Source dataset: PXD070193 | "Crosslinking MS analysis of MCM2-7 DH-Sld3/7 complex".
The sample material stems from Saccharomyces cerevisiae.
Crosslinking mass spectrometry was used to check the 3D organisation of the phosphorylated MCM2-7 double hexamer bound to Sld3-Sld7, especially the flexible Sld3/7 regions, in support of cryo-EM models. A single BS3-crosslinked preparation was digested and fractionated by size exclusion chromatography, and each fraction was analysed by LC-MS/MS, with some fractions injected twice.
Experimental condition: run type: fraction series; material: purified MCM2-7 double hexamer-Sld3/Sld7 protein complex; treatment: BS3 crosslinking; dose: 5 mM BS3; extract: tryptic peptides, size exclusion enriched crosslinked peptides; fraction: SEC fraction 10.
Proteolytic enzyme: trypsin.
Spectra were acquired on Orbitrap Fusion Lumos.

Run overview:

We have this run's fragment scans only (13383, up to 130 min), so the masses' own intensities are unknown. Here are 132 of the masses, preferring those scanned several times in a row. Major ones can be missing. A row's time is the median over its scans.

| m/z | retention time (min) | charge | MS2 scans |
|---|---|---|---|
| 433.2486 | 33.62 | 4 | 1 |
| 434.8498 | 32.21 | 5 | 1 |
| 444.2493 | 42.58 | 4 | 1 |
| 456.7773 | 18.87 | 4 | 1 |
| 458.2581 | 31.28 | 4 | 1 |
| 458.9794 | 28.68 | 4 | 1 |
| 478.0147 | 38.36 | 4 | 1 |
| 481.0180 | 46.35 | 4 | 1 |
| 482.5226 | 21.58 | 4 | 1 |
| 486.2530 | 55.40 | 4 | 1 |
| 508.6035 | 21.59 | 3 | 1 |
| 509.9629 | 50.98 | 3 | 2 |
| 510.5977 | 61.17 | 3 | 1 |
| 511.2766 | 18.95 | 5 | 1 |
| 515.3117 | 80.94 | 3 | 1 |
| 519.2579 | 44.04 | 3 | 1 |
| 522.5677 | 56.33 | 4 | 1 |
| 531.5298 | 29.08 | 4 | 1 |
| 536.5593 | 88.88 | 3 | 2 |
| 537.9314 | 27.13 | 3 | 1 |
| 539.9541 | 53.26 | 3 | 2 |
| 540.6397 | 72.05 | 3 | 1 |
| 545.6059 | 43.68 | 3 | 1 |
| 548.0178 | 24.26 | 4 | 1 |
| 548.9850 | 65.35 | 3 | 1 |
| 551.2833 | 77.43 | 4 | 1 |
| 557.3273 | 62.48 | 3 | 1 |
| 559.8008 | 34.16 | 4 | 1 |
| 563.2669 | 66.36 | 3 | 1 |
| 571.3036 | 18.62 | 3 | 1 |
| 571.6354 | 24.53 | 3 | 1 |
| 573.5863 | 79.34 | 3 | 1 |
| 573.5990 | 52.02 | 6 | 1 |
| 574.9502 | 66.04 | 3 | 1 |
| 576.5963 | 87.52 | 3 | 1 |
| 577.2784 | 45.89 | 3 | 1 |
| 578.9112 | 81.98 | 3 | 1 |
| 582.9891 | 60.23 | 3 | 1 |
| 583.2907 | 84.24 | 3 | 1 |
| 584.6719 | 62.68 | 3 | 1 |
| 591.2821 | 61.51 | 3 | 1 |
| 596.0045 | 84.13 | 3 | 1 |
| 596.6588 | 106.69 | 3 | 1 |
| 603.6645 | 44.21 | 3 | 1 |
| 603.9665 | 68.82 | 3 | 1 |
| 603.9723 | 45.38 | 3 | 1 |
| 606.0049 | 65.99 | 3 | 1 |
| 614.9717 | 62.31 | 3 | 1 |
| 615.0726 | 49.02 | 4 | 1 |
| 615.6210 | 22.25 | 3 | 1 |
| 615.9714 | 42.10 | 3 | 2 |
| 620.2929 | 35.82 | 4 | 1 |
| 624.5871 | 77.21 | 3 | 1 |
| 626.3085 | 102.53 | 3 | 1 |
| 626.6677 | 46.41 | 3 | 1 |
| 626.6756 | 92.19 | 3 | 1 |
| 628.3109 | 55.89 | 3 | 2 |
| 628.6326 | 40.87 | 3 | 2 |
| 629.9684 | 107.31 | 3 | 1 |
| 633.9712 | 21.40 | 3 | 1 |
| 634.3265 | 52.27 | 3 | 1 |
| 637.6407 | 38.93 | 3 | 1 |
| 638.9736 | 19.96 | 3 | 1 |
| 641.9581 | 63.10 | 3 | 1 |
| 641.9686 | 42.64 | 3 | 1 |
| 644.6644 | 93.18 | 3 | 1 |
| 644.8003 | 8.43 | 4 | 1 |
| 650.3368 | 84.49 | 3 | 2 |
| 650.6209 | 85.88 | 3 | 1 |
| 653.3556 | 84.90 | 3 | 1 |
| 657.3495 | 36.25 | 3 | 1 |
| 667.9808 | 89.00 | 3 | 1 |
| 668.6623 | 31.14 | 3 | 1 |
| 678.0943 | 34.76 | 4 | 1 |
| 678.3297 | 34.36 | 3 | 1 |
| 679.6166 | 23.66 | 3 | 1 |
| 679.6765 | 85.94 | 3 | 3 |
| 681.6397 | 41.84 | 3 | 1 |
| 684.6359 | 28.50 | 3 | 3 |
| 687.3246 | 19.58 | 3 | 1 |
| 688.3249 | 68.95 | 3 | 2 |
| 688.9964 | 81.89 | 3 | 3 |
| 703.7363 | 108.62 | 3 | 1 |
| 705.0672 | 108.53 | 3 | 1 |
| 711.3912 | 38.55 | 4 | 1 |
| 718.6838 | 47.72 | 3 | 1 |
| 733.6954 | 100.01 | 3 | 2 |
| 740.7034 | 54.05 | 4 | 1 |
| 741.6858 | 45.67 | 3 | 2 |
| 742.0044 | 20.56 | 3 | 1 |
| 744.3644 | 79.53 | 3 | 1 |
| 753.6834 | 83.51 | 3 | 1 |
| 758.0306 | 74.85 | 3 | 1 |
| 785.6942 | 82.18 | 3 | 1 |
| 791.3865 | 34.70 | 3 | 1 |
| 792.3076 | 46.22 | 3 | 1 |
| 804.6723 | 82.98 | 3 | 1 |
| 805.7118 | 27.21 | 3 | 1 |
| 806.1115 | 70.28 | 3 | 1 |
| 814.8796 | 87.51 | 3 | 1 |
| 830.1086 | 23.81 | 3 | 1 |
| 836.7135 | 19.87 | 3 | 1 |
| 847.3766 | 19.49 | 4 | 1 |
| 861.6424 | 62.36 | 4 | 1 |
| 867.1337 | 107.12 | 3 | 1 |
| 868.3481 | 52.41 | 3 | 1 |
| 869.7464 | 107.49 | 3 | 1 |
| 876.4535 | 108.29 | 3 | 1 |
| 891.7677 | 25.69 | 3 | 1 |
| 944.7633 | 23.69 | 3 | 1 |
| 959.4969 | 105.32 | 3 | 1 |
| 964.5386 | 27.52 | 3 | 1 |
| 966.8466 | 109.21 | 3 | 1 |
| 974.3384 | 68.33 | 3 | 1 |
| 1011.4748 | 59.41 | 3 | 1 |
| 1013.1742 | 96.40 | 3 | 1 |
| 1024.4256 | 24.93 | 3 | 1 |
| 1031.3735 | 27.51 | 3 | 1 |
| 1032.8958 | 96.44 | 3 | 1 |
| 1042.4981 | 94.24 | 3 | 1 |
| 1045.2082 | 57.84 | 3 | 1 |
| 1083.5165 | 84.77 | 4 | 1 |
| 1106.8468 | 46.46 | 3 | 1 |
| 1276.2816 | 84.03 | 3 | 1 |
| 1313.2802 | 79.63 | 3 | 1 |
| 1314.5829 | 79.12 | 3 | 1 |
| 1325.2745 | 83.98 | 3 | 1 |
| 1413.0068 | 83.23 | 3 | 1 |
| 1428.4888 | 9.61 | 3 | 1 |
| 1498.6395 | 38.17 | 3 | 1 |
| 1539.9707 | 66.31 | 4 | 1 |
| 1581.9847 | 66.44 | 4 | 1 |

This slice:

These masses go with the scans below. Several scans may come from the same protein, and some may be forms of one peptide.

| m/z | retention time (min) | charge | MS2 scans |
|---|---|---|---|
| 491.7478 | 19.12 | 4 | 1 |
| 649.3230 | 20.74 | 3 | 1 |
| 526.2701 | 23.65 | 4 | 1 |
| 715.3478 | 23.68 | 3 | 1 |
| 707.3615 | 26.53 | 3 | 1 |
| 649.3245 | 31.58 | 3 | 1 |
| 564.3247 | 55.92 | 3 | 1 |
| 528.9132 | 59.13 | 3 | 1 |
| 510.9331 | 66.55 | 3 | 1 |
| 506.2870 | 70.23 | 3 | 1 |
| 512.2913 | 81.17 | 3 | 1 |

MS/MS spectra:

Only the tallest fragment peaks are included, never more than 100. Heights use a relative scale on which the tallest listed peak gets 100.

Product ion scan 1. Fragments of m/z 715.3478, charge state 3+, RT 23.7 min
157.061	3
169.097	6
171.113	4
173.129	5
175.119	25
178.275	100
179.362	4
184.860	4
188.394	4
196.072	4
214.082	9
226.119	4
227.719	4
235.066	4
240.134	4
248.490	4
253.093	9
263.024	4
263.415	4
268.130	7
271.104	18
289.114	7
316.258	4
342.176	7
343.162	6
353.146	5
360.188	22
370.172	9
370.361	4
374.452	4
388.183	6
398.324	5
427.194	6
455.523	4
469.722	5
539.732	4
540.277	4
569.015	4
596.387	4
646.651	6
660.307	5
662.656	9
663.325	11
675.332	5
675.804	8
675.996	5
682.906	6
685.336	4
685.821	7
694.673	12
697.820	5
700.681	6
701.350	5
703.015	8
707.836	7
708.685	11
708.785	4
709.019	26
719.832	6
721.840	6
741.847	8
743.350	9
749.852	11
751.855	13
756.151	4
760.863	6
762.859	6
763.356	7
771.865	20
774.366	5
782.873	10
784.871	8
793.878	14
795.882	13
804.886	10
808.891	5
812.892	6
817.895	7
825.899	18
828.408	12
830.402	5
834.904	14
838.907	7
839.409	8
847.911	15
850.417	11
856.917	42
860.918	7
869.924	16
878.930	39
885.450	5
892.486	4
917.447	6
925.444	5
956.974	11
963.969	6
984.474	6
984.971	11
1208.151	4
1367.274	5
Proposed peptide: GSSGVGLTAAVTTDRETGERR + an aluminium ion in place of three protons (+23.958 Da) (site open)
Estimated probability: 40%
Other candidates: something else, probability 60%
From: DNA replication licensing factor MCM3 (MCM3, P24279), if the peptide is right
Peak assignments: y1 175.119, y12^2+ 707.836, y13^2+ 743.350, y14^2+ 793.878, y15^2+ 850.417, y16^2+ 878.930, y18^2+ 956.974, b4 289.114, b5 388.183, y14-18^2+ 784.871, y16-18^2+ 869.924, b3-18 214.082, b4-18 271.104, b5-18 370.172, b6-18 427.194, b7-18 540.277, a5 360.188

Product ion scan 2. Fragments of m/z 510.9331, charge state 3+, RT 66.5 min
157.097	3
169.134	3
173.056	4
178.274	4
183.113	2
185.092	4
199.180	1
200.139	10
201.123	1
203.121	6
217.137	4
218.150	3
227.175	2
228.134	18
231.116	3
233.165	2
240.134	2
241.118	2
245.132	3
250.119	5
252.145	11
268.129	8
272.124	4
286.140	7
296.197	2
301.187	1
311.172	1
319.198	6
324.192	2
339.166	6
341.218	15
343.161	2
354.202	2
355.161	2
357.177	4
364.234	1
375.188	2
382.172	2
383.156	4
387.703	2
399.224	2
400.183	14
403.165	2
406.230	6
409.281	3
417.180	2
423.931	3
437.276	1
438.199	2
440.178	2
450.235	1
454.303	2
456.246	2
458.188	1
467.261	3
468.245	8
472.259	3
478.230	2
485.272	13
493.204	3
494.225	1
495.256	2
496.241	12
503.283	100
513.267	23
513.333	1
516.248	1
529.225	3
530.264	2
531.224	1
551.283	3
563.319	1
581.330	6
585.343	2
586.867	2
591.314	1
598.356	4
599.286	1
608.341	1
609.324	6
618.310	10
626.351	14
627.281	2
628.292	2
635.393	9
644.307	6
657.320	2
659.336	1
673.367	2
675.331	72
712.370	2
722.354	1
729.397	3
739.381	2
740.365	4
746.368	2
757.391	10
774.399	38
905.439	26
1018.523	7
Proposed peptide: GDINILMVGDPSTAK
Estimated probability: 99%
From: DNA replication licensing factor MCM3 (MCM3, P24279)
Peak assignments: y2 218.150, y3 319.198, y4 406.230, y5 503.283, y5^2+ 252.145, y6 618.310, y7 675.331, y8 774.399, y8^2+ 387.703, y9 905.439, y10 1018.523, b2 173.056, b3 286.140, b4 400.183, b5 513.267, b6 626.351, b7 757.391, y2-18 200.139, y2-17 201.123, y3-18 301.187, y5-18 485.272, y7-18 657.320, b3-18 268.129, b4-18 382.172, b4-17 383.156, b5-18 495.256, b5-17 496.241, b6-18 608.341, b6-17 609.324, b7-18 739.381, b7-17 740.365, a6 598.356, a7 729.397, internal VG 157.097, internal PS 185.092, internal IL-28 199.180, internal MV-28 203.121, internal LM-28 217.137, internal IL 227.175, internal IN 228.134, internal MV 231.116, internal LM 245.132, internal VGD 272.124, internal INI 341.218, internal DIN 343.161, internal PSTA 357.177, internal MVGD 403.165, internal INIL 454.303, internal DINI 456.246, internal NILM 472.259

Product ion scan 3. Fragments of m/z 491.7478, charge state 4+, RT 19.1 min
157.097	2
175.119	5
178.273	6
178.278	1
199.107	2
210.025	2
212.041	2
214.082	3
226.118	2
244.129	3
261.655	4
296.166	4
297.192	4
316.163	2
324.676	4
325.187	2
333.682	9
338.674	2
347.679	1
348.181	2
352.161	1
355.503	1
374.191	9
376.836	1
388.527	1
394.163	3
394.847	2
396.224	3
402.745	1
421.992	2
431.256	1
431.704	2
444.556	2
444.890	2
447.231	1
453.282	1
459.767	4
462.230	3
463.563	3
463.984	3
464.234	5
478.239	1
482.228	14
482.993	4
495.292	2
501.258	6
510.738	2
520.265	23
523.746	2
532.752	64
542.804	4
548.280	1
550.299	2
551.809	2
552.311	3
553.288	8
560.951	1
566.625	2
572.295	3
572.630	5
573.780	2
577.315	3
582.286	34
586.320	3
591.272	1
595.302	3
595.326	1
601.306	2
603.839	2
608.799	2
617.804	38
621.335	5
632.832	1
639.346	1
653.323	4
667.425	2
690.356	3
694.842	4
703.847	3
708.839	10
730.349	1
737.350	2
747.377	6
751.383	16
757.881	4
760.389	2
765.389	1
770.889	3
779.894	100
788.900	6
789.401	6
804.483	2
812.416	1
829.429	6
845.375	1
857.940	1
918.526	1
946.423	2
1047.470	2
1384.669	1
Proposed peptide: GSSGVGLTAAVTTDRETGER
Estimated probability: 99%
From: DNA replication licensing factor MCM3 (MCM3, P24279)
Peak assignments: y1 175.119, y4 462.230, y5 591.272, y6 747.377, y6^2+ 374.191, y7^2+ 431.704, y8^2+ 482.228, y9^2+ 532.752, y9^3+ 355.503, y10^2+ 582.286, y10^3+ 388.527, y11^2+ 617.804, y12^2+ 653.323, y13^2+ 703.847, y14^2+ 760.389, y15^2+ 788.900, y6-17 730.349, y7-17 845.375, y8-17 946.423, y9-17 1047.470, y9-18^2+ 523.746, y11-18^2+ 608.799, y13-18^2+ 694.842, y14-18^2+ 751.383, y15-18^2+ 779.894, y16-18^2+ 829.429, y17-18^2+ 857.940, b3-18 214.082, internal GV 157.097, internal SGV-18 226.118, internal SGV 244.129, y15^2+ isotope 789.401

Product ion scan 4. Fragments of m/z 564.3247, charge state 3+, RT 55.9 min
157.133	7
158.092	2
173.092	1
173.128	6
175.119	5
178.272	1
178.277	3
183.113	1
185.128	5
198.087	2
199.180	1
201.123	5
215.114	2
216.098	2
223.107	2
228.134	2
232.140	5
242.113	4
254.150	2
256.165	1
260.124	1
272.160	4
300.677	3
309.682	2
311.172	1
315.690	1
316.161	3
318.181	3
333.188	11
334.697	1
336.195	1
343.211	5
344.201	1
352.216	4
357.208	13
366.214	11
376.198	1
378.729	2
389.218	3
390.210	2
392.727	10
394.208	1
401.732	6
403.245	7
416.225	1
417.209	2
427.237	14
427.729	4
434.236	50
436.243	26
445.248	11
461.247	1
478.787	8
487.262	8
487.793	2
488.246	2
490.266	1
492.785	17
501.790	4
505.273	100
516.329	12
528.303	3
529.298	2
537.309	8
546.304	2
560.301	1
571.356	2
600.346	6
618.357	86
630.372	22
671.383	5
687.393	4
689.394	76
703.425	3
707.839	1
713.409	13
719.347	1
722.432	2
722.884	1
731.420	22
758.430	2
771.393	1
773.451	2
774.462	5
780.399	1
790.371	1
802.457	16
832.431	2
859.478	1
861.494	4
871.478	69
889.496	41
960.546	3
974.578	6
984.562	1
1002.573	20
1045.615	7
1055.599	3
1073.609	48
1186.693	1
Proposed peptide: RFVLNTASLAIATTGR
Estimated probability: 99%
From: DNA replication licensing factor MCM3 (MCM3, P24279)
Peak assignments: y1 175.119, y2 232.140, y3 333.188, y4 434.236, y5 505.273, y6 618.357, y6^2+ 309.682, y7 689.394, y10 960.546, b3 403.245, b4 516.329, b5 630.372, b5^2+ 315.690, b6 731.420, b6^2+ 366.214, b7 802.457, b7^2+ 401.732, b8 889.496, b8^2+ 445.248, b9 1002.573, b9^2+ 501.790, b10 1073.609, b10^2+ 537.309, b11 1186.693, y1-17 158.092, y2-17 215.114, y3-17 316.161, y4-18 416.225, y4-17 417.209, y5-18 487.262, y5-17 488.246, y6-18 600.346, y6-18^2+ 300.677, y7-18 671.383, y7-18^2+ 336.195, b6-18 713.409, b6-18^2+ 357.208, b7-18^2+ 392.727, b8-18 871.478, b8-18^2+ 436.243, b9-18 984.562, b9-18^2+ 492.785, b10-18 1055.599, b10-18^2+ 528.303, a6 703.425, a7 774.462, a8 861.494, a9 974.578, a10 1045.615, internal LA-28 157.133, internal TA 173.092, internal SL-28 173.128, internal SL-18 183.113, internal LA 185.128, internal NT-18 198.087, internal SL 201.123, internal NT 216.098, internal LN 228.134, internal TAS-18 242.113, internal ASL-18 254.150, internal AIA 256.165, internal TAS 260.124, internal ASL 272.160

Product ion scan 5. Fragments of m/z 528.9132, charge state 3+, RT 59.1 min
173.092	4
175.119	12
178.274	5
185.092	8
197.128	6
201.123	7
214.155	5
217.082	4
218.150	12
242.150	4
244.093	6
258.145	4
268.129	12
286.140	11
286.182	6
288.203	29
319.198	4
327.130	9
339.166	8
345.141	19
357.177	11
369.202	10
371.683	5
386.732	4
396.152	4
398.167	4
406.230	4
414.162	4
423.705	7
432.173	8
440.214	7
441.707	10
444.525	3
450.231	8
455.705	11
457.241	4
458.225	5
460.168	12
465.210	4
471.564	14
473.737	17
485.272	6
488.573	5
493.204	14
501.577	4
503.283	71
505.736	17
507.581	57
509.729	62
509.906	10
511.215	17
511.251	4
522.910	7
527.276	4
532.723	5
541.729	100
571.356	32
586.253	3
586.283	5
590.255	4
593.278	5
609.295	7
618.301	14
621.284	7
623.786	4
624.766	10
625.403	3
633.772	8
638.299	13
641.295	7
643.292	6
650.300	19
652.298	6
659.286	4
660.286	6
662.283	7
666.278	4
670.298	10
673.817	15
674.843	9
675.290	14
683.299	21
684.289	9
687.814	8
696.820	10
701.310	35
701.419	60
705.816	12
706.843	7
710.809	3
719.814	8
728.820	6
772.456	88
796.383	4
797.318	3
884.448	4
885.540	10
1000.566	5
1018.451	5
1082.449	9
Against scan 2, the neutral mass is about 53.94 Da heavier. Shared peaks include scan 2's b3, y2, y3, y4 and y5.
Proposed peptide: GDINILM(ox)VGDPSTAK, carrying a calcium ion in place of two protons (+37.947 Da) at an undetermined site
Estimated probability: 90%
From: DNA replication licensing factor MCM3 (MCM3, P24279)
Peak assignments: y2 218.150, y3 319.198, y4 406.230, y5 503.283, y11^2+ 593.278, y12^2+ 650.300, y13^2+ 706.843, y13^3+ 471.564, y14^3+ 509.906, b3 286.140, b10 1082.449, y2-17 201.123, y5-18 485.272, y8-17^2+ 398.167, y12-64^2+ 618.301, y12-18^2+ 641.295, y13-64^2+ 674.843, b3-18 268.129, b10-64 1018.451, a3 258.145, precursor-64^3+ 507.581, precursor-18^3+ 522.910

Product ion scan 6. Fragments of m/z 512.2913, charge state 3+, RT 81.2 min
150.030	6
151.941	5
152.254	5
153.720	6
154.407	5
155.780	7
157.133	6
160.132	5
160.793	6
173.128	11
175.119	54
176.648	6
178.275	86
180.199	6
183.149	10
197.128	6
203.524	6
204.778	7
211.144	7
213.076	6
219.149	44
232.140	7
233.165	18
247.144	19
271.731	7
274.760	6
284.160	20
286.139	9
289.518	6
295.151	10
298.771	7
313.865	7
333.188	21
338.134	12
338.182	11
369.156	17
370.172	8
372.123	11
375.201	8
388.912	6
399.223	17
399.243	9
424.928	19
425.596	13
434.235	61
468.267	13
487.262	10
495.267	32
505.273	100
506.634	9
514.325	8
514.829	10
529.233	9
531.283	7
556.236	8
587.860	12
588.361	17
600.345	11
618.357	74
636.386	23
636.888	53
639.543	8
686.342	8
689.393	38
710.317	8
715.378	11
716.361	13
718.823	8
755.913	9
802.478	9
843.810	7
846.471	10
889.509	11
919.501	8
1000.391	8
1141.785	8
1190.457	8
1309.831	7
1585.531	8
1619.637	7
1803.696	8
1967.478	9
Against scan 4, this peptide measures about 156.10 Da lighter. The peaks in common include that scan's y1, y2, y3, y4, y5, y6 and y7. Shifted by that mass: scan 4's b3 to 247.144 (b2 here), b9 to 846.471 (b8 here).
Proposed peptide: FVLNTASLAIATTGR
Estimated probability: 99%
From: DNA replication licensing factor MCM3 (MCM3, P24279)
Peak assignments: y1 175.119, y2 232.140, y3 333.188, y4 434.235, y5 505.273, y6 618.357, y7 689.393, y8 802.478, y9 889.509, b2 247.144, b8 846.471, y5-18 487.262, y6-18 600.345, b7-18 715.378, b7-17 716.361, a2 219.149

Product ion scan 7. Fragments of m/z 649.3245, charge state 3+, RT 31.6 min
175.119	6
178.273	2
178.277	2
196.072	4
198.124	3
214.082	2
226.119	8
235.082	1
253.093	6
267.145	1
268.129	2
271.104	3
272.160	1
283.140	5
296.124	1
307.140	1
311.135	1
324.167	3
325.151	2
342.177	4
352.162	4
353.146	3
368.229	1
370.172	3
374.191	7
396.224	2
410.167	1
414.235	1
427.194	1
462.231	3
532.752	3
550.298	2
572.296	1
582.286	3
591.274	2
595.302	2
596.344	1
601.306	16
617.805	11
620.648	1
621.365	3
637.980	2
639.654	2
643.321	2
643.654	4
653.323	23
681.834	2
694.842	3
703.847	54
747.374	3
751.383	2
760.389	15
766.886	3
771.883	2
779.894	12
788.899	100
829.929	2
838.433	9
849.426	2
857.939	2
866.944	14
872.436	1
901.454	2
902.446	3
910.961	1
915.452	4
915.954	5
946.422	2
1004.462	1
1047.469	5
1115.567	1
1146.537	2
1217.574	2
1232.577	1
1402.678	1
Relative to scan 3, the neutral mass is about 18.01 Da lighter. Recurring here: scan 3's y6^2+, y9^2+, y10^2+, y11^2+, y12^2+, y13^2+, y14^2+ and y15^2+.
Proposed peptide: GSS(-h2o)GVGLTAAVTTDRETGER
Estimated probability: 80%
Other candidates: GS(-h2o)SGVGLTAAVTTDRETGER, probability 10%
Localization is not certain.
From: DNA replication licensing factor MCM3 (MCM3, P24279)
Peak assignments under the best match: y1 175.119, y4 462.231, y5 591.274, y6 747.374, y6^2+ 374.191, y9^2+ 532.752, y10^2+ 582.286, y11^2+ 617.805, y12^2+ 653.323, y13^2+ 703.847, y14^2+ 760.389, y15^2+ 788.899, y16^2+ 838.433, y17^2+ 866.944, y18^2+ 901.454, y18^3+ 601.306, b3 214.082, b4 271.104, b5 370.172, b6 427.194, y8-17 946.422, y9-17 1047.469, y10-17 1146.537, y11-17 1217.574, y13-18^2+ 694.842, y14-18^2+ 751.383, y15-18^2+ 779.894, y17-18^2+ 857.939, b3-18 196.072, b4-18 253.093, b5-18 352.162, a5 342.177, precursor-18^3+ 643.321, precursor-17^3+ 643.654, internal S(-h2o)GV 226.119, internal GLT 272.160, internal S(-h2o)GVG 283.140

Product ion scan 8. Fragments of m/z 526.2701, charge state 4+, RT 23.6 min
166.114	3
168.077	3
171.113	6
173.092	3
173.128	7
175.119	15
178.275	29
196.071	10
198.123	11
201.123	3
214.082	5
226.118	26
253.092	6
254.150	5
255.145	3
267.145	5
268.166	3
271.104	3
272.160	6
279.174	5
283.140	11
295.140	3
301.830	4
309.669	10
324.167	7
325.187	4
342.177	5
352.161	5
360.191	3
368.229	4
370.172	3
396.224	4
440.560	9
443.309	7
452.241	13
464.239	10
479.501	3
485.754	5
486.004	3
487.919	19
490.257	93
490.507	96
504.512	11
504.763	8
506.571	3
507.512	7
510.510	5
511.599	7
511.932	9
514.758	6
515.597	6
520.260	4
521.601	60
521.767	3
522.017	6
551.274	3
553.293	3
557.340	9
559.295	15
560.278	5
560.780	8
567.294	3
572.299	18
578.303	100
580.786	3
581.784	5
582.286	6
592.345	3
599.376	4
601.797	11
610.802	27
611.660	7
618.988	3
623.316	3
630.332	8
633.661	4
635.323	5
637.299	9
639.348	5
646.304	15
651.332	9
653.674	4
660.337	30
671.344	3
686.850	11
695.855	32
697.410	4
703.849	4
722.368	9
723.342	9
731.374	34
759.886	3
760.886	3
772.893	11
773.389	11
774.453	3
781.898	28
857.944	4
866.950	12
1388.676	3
Proposed peptide: GS(-h2o)SGVGLTAAVTTDRETGERR
Estimated probability: 45%
Other candidates: GSS(-h2o)GVGLTAAVTTDRETGERR, probability 45%
Localization is not certain.
From: DNA replication licensing factor MCM3 (MCM3, P24279)
Peak assignments under the best match: y1 175.119, y2^2+ 166.114, y5^2+ 309.669, y7^2+ 452.241, y7^3+ 301.830, y9^2+ 560.278, y10^2+ 610.802, y11^2+ 660.337, y11^3+ 440.560, y12^2+ 695.855, y12^3+ 464.239, y13^2+ 731.374, y13^3+ 487.919, y14^2+ 781.898, y14^3+ 521.601, y15^3+ 559.295, y16^2+ 866.950, y16^3+ 578.303, y18^3+ 630.332, b3 214.082, b4 271.104, b5 370.172, y9-18^2+ 551.274, y10-18^2+ 601.797, y11-18^2+ 651.332, y12-18^2+ 686.850, y13-18^2+ 722.368, y14-18^2+ 772.893, y14-17^2+ 773.389, y16-18^2+ 857.944, b3-18 196.071, b4-18 253.092, b5-18 352.161, b8-18 623.316, a5 342.177, precursor-18^4+ 521.767, precursor-17^4+ 522.017, internal GL 171.113, internal TA 173.092, internal VT-28 173.128, internal VT 201.123, internal GLT-18 254.150, internal GLT 272.160

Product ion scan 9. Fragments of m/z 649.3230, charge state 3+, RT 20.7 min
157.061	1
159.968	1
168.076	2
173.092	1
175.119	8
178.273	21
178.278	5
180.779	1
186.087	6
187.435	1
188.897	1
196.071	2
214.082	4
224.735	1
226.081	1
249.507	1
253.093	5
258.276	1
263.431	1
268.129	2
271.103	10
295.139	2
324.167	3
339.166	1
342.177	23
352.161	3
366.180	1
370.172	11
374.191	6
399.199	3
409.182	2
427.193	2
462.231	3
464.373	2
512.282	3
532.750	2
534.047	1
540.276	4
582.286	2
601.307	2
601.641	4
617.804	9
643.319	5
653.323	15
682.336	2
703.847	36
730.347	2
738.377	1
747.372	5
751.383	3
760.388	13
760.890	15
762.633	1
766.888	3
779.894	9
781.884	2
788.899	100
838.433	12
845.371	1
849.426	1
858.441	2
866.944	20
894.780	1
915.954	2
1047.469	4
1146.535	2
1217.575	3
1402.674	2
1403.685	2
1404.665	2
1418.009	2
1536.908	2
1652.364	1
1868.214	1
Proposed peptide: GS(-h2o)SGVGLTAAVTTDRETGER
Estimated probability: 45%
Other candidates: GSS(-h2o)GVGLTAAVTTDRETGER, probability 45%
Localization is not certain.
From: DNA replication licensing factor MCM3 (MCM3, P24279)
Peak assignments under the best match: y1 175.119, y4 462.231, y6 747.372, y6^2+ 374.191, y9^2+ 532.750, y10^2+ 582.286, y11^2+ 617.804, y12^2+ 653.323, y13^2+ 703.847, y14^2+ 760.388, y15^2+ 788.899, y16^2+ 838.433, y17^2+ 866.944, b3 214.082, b4 271.103, b5 370.172, b6 427.193, b7 540.276, y6-17 730.347, y7-17 845.371, y9-17 1047.469, y10-17 1146.535, y11-17 1217.575, y14-18^2+ 751.383, y15-18^2+ 779.894, b3-18 196.071, b4-18 253.093, b5-18 352.161, b6-18 409.182, a3 186.087, a5 342.177, a6 399.199, a7 512.282, precursor-18^3+ 643.319, internal S(-h2o)S 157.061, internal TA 173.092, y14^2+ isotope 760.890

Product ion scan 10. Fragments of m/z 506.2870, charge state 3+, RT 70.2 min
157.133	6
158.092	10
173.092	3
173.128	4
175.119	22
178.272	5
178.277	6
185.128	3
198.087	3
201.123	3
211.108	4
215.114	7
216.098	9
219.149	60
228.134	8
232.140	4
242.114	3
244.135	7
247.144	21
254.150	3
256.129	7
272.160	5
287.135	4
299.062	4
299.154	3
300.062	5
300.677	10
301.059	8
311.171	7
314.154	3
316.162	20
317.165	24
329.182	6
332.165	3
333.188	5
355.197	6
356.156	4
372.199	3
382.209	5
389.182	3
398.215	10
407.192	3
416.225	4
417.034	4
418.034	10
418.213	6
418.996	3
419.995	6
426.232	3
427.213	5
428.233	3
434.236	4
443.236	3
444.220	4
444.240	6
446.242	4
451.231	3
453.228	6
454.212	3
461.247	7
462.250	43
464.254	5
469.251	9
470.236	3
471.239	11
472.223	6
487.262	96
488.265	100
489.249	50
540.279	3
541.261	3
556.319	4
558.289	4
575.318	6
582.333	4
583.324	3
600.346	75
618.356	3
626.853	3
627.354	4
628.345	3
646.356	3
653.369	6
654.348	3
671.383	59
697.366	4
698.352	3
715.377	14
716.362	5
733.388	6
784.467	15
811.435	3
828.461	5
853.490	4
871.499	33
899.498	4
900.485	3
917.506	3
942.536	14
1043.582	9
Proposed peptide: not identified

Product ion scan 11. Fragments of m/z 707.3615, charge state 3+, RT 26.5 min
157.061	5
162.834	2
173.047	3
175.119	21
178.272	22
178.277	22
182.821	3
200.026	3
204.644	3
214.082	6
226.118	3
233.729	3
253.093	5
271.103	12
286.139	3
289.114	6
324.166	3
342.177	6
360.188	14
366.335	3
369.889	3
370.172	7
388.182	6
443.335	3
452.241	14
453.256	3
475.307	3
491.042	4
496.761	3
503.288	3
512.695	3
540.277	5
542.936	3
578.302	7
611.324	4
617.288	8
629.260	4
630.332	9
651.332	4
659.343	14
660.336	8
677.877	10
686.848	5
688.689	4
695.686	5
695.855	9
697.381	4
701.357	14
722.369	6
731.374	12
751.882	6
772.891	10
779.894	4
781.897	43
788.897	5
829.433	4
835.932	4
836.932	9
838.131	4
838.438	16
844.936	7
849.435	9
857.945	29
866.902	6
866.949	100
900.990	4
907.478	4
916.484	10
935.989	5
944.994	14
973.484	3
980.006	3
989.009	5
Against scan 3, this peptide measures about 156.10 Da heavier. Shared peaks include scan 3's y1. Shifted by that mass, divided by the ion's charge: that scan's y6^2+ to 452.241 (y7^2+ here), y10^2+ to 660.336 (y11^2+ here), y11^2+ to 695.855 (y12^2+ here), y12^2+ to 731.374 (y13^2+ here), y13^2+ to 781.897 (y14^2+ here).
Proposed peptide: GSSGVGLTAAVTTDRETGERR
Estimated probability: 99%
From: DNA replication licensing factor MCM3 (MCM3, P24279)
Peak assignments: y1 175.119, y7^2+ 452.241, y11^2+ 660.336, y12^2+ 695.855, y13^2+ 731.374, y14^2+ 781.897, y15^2+ 838.438, y16^2+ 866.949, y17^2+ 916.484, y18^2+ 944.994, y18^3+ 630.332, y19^3+ 659.343, b4 289.114, b5 388.182, b16^2+ 751.882, b20^2+ 973.484, y11-18^2+ 651.332, y12-18^2+ 686.848, y13-18^2+ 722.369, y14-18^2+ 772.891, y15-18^2+ 829.433, y16-18^2+ 857.945, y17-18^2+ 907.478, y18-18^2+ 935.989, y19-17^2+ 980.006, b3-18 214.082, b4-18 271.103, b5-18 370.172, b7-18 540.277, a5 360.188, precursor-18^3+ 701.357

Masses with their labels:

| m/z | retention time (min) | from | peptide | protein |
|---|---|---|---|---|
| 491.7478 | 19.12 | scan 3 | GSSGVGLTAAVTTDRETGER | MCM3 |
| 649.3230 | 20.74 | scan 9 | GS(-h2o)SGVGLTAAVTTDRETGER (site uncertain) | MCM3 |
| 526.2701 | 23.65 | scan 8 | GS(-h2o)SGVGLTAAVTTDRETGERR (site uncertain) | MCM3 |
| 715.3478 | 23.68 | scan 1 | GSSGVGLTAAVTTDRETGERR with an aluminium ion in place of three protons (+23.958 Da); the site is not settled (only a guess) | MCM3, if the peptide is right |
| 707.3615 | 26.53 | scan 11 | GSSGVGLTAAVTTDRETGERR | MCM3 |
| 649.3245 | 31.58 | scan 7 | GSS(-h2o)GVGLTAAVTTDRETGER (site uncertain) | MCM3 |
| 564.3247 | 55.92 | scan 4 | RFVLNTASLAIATTGR | MCM3 |
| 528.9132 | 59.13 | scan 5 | GDINILM(ox)VGDPSTAK with a calcium ion in place of two protons (+37.947 Da); the site is not settled | MCM3 |
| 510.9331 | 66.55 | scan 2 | GDINILMVGDPSTAK | MCM3 |
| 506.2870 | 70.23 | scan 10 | no label | - |
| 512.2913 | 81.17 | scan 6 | FVLNTASLAIATTGR | MCM3 |

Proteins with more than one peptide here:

- Scans 2, 3, 4, 5, 6, 7, 8, 9 and 11: 5 peptides of DNA replication licensing factor MCM3 (MCM3, P24279). These scans cover residues 401-415 and 420-456 of its 971 residues. Scan 1 may belong here too.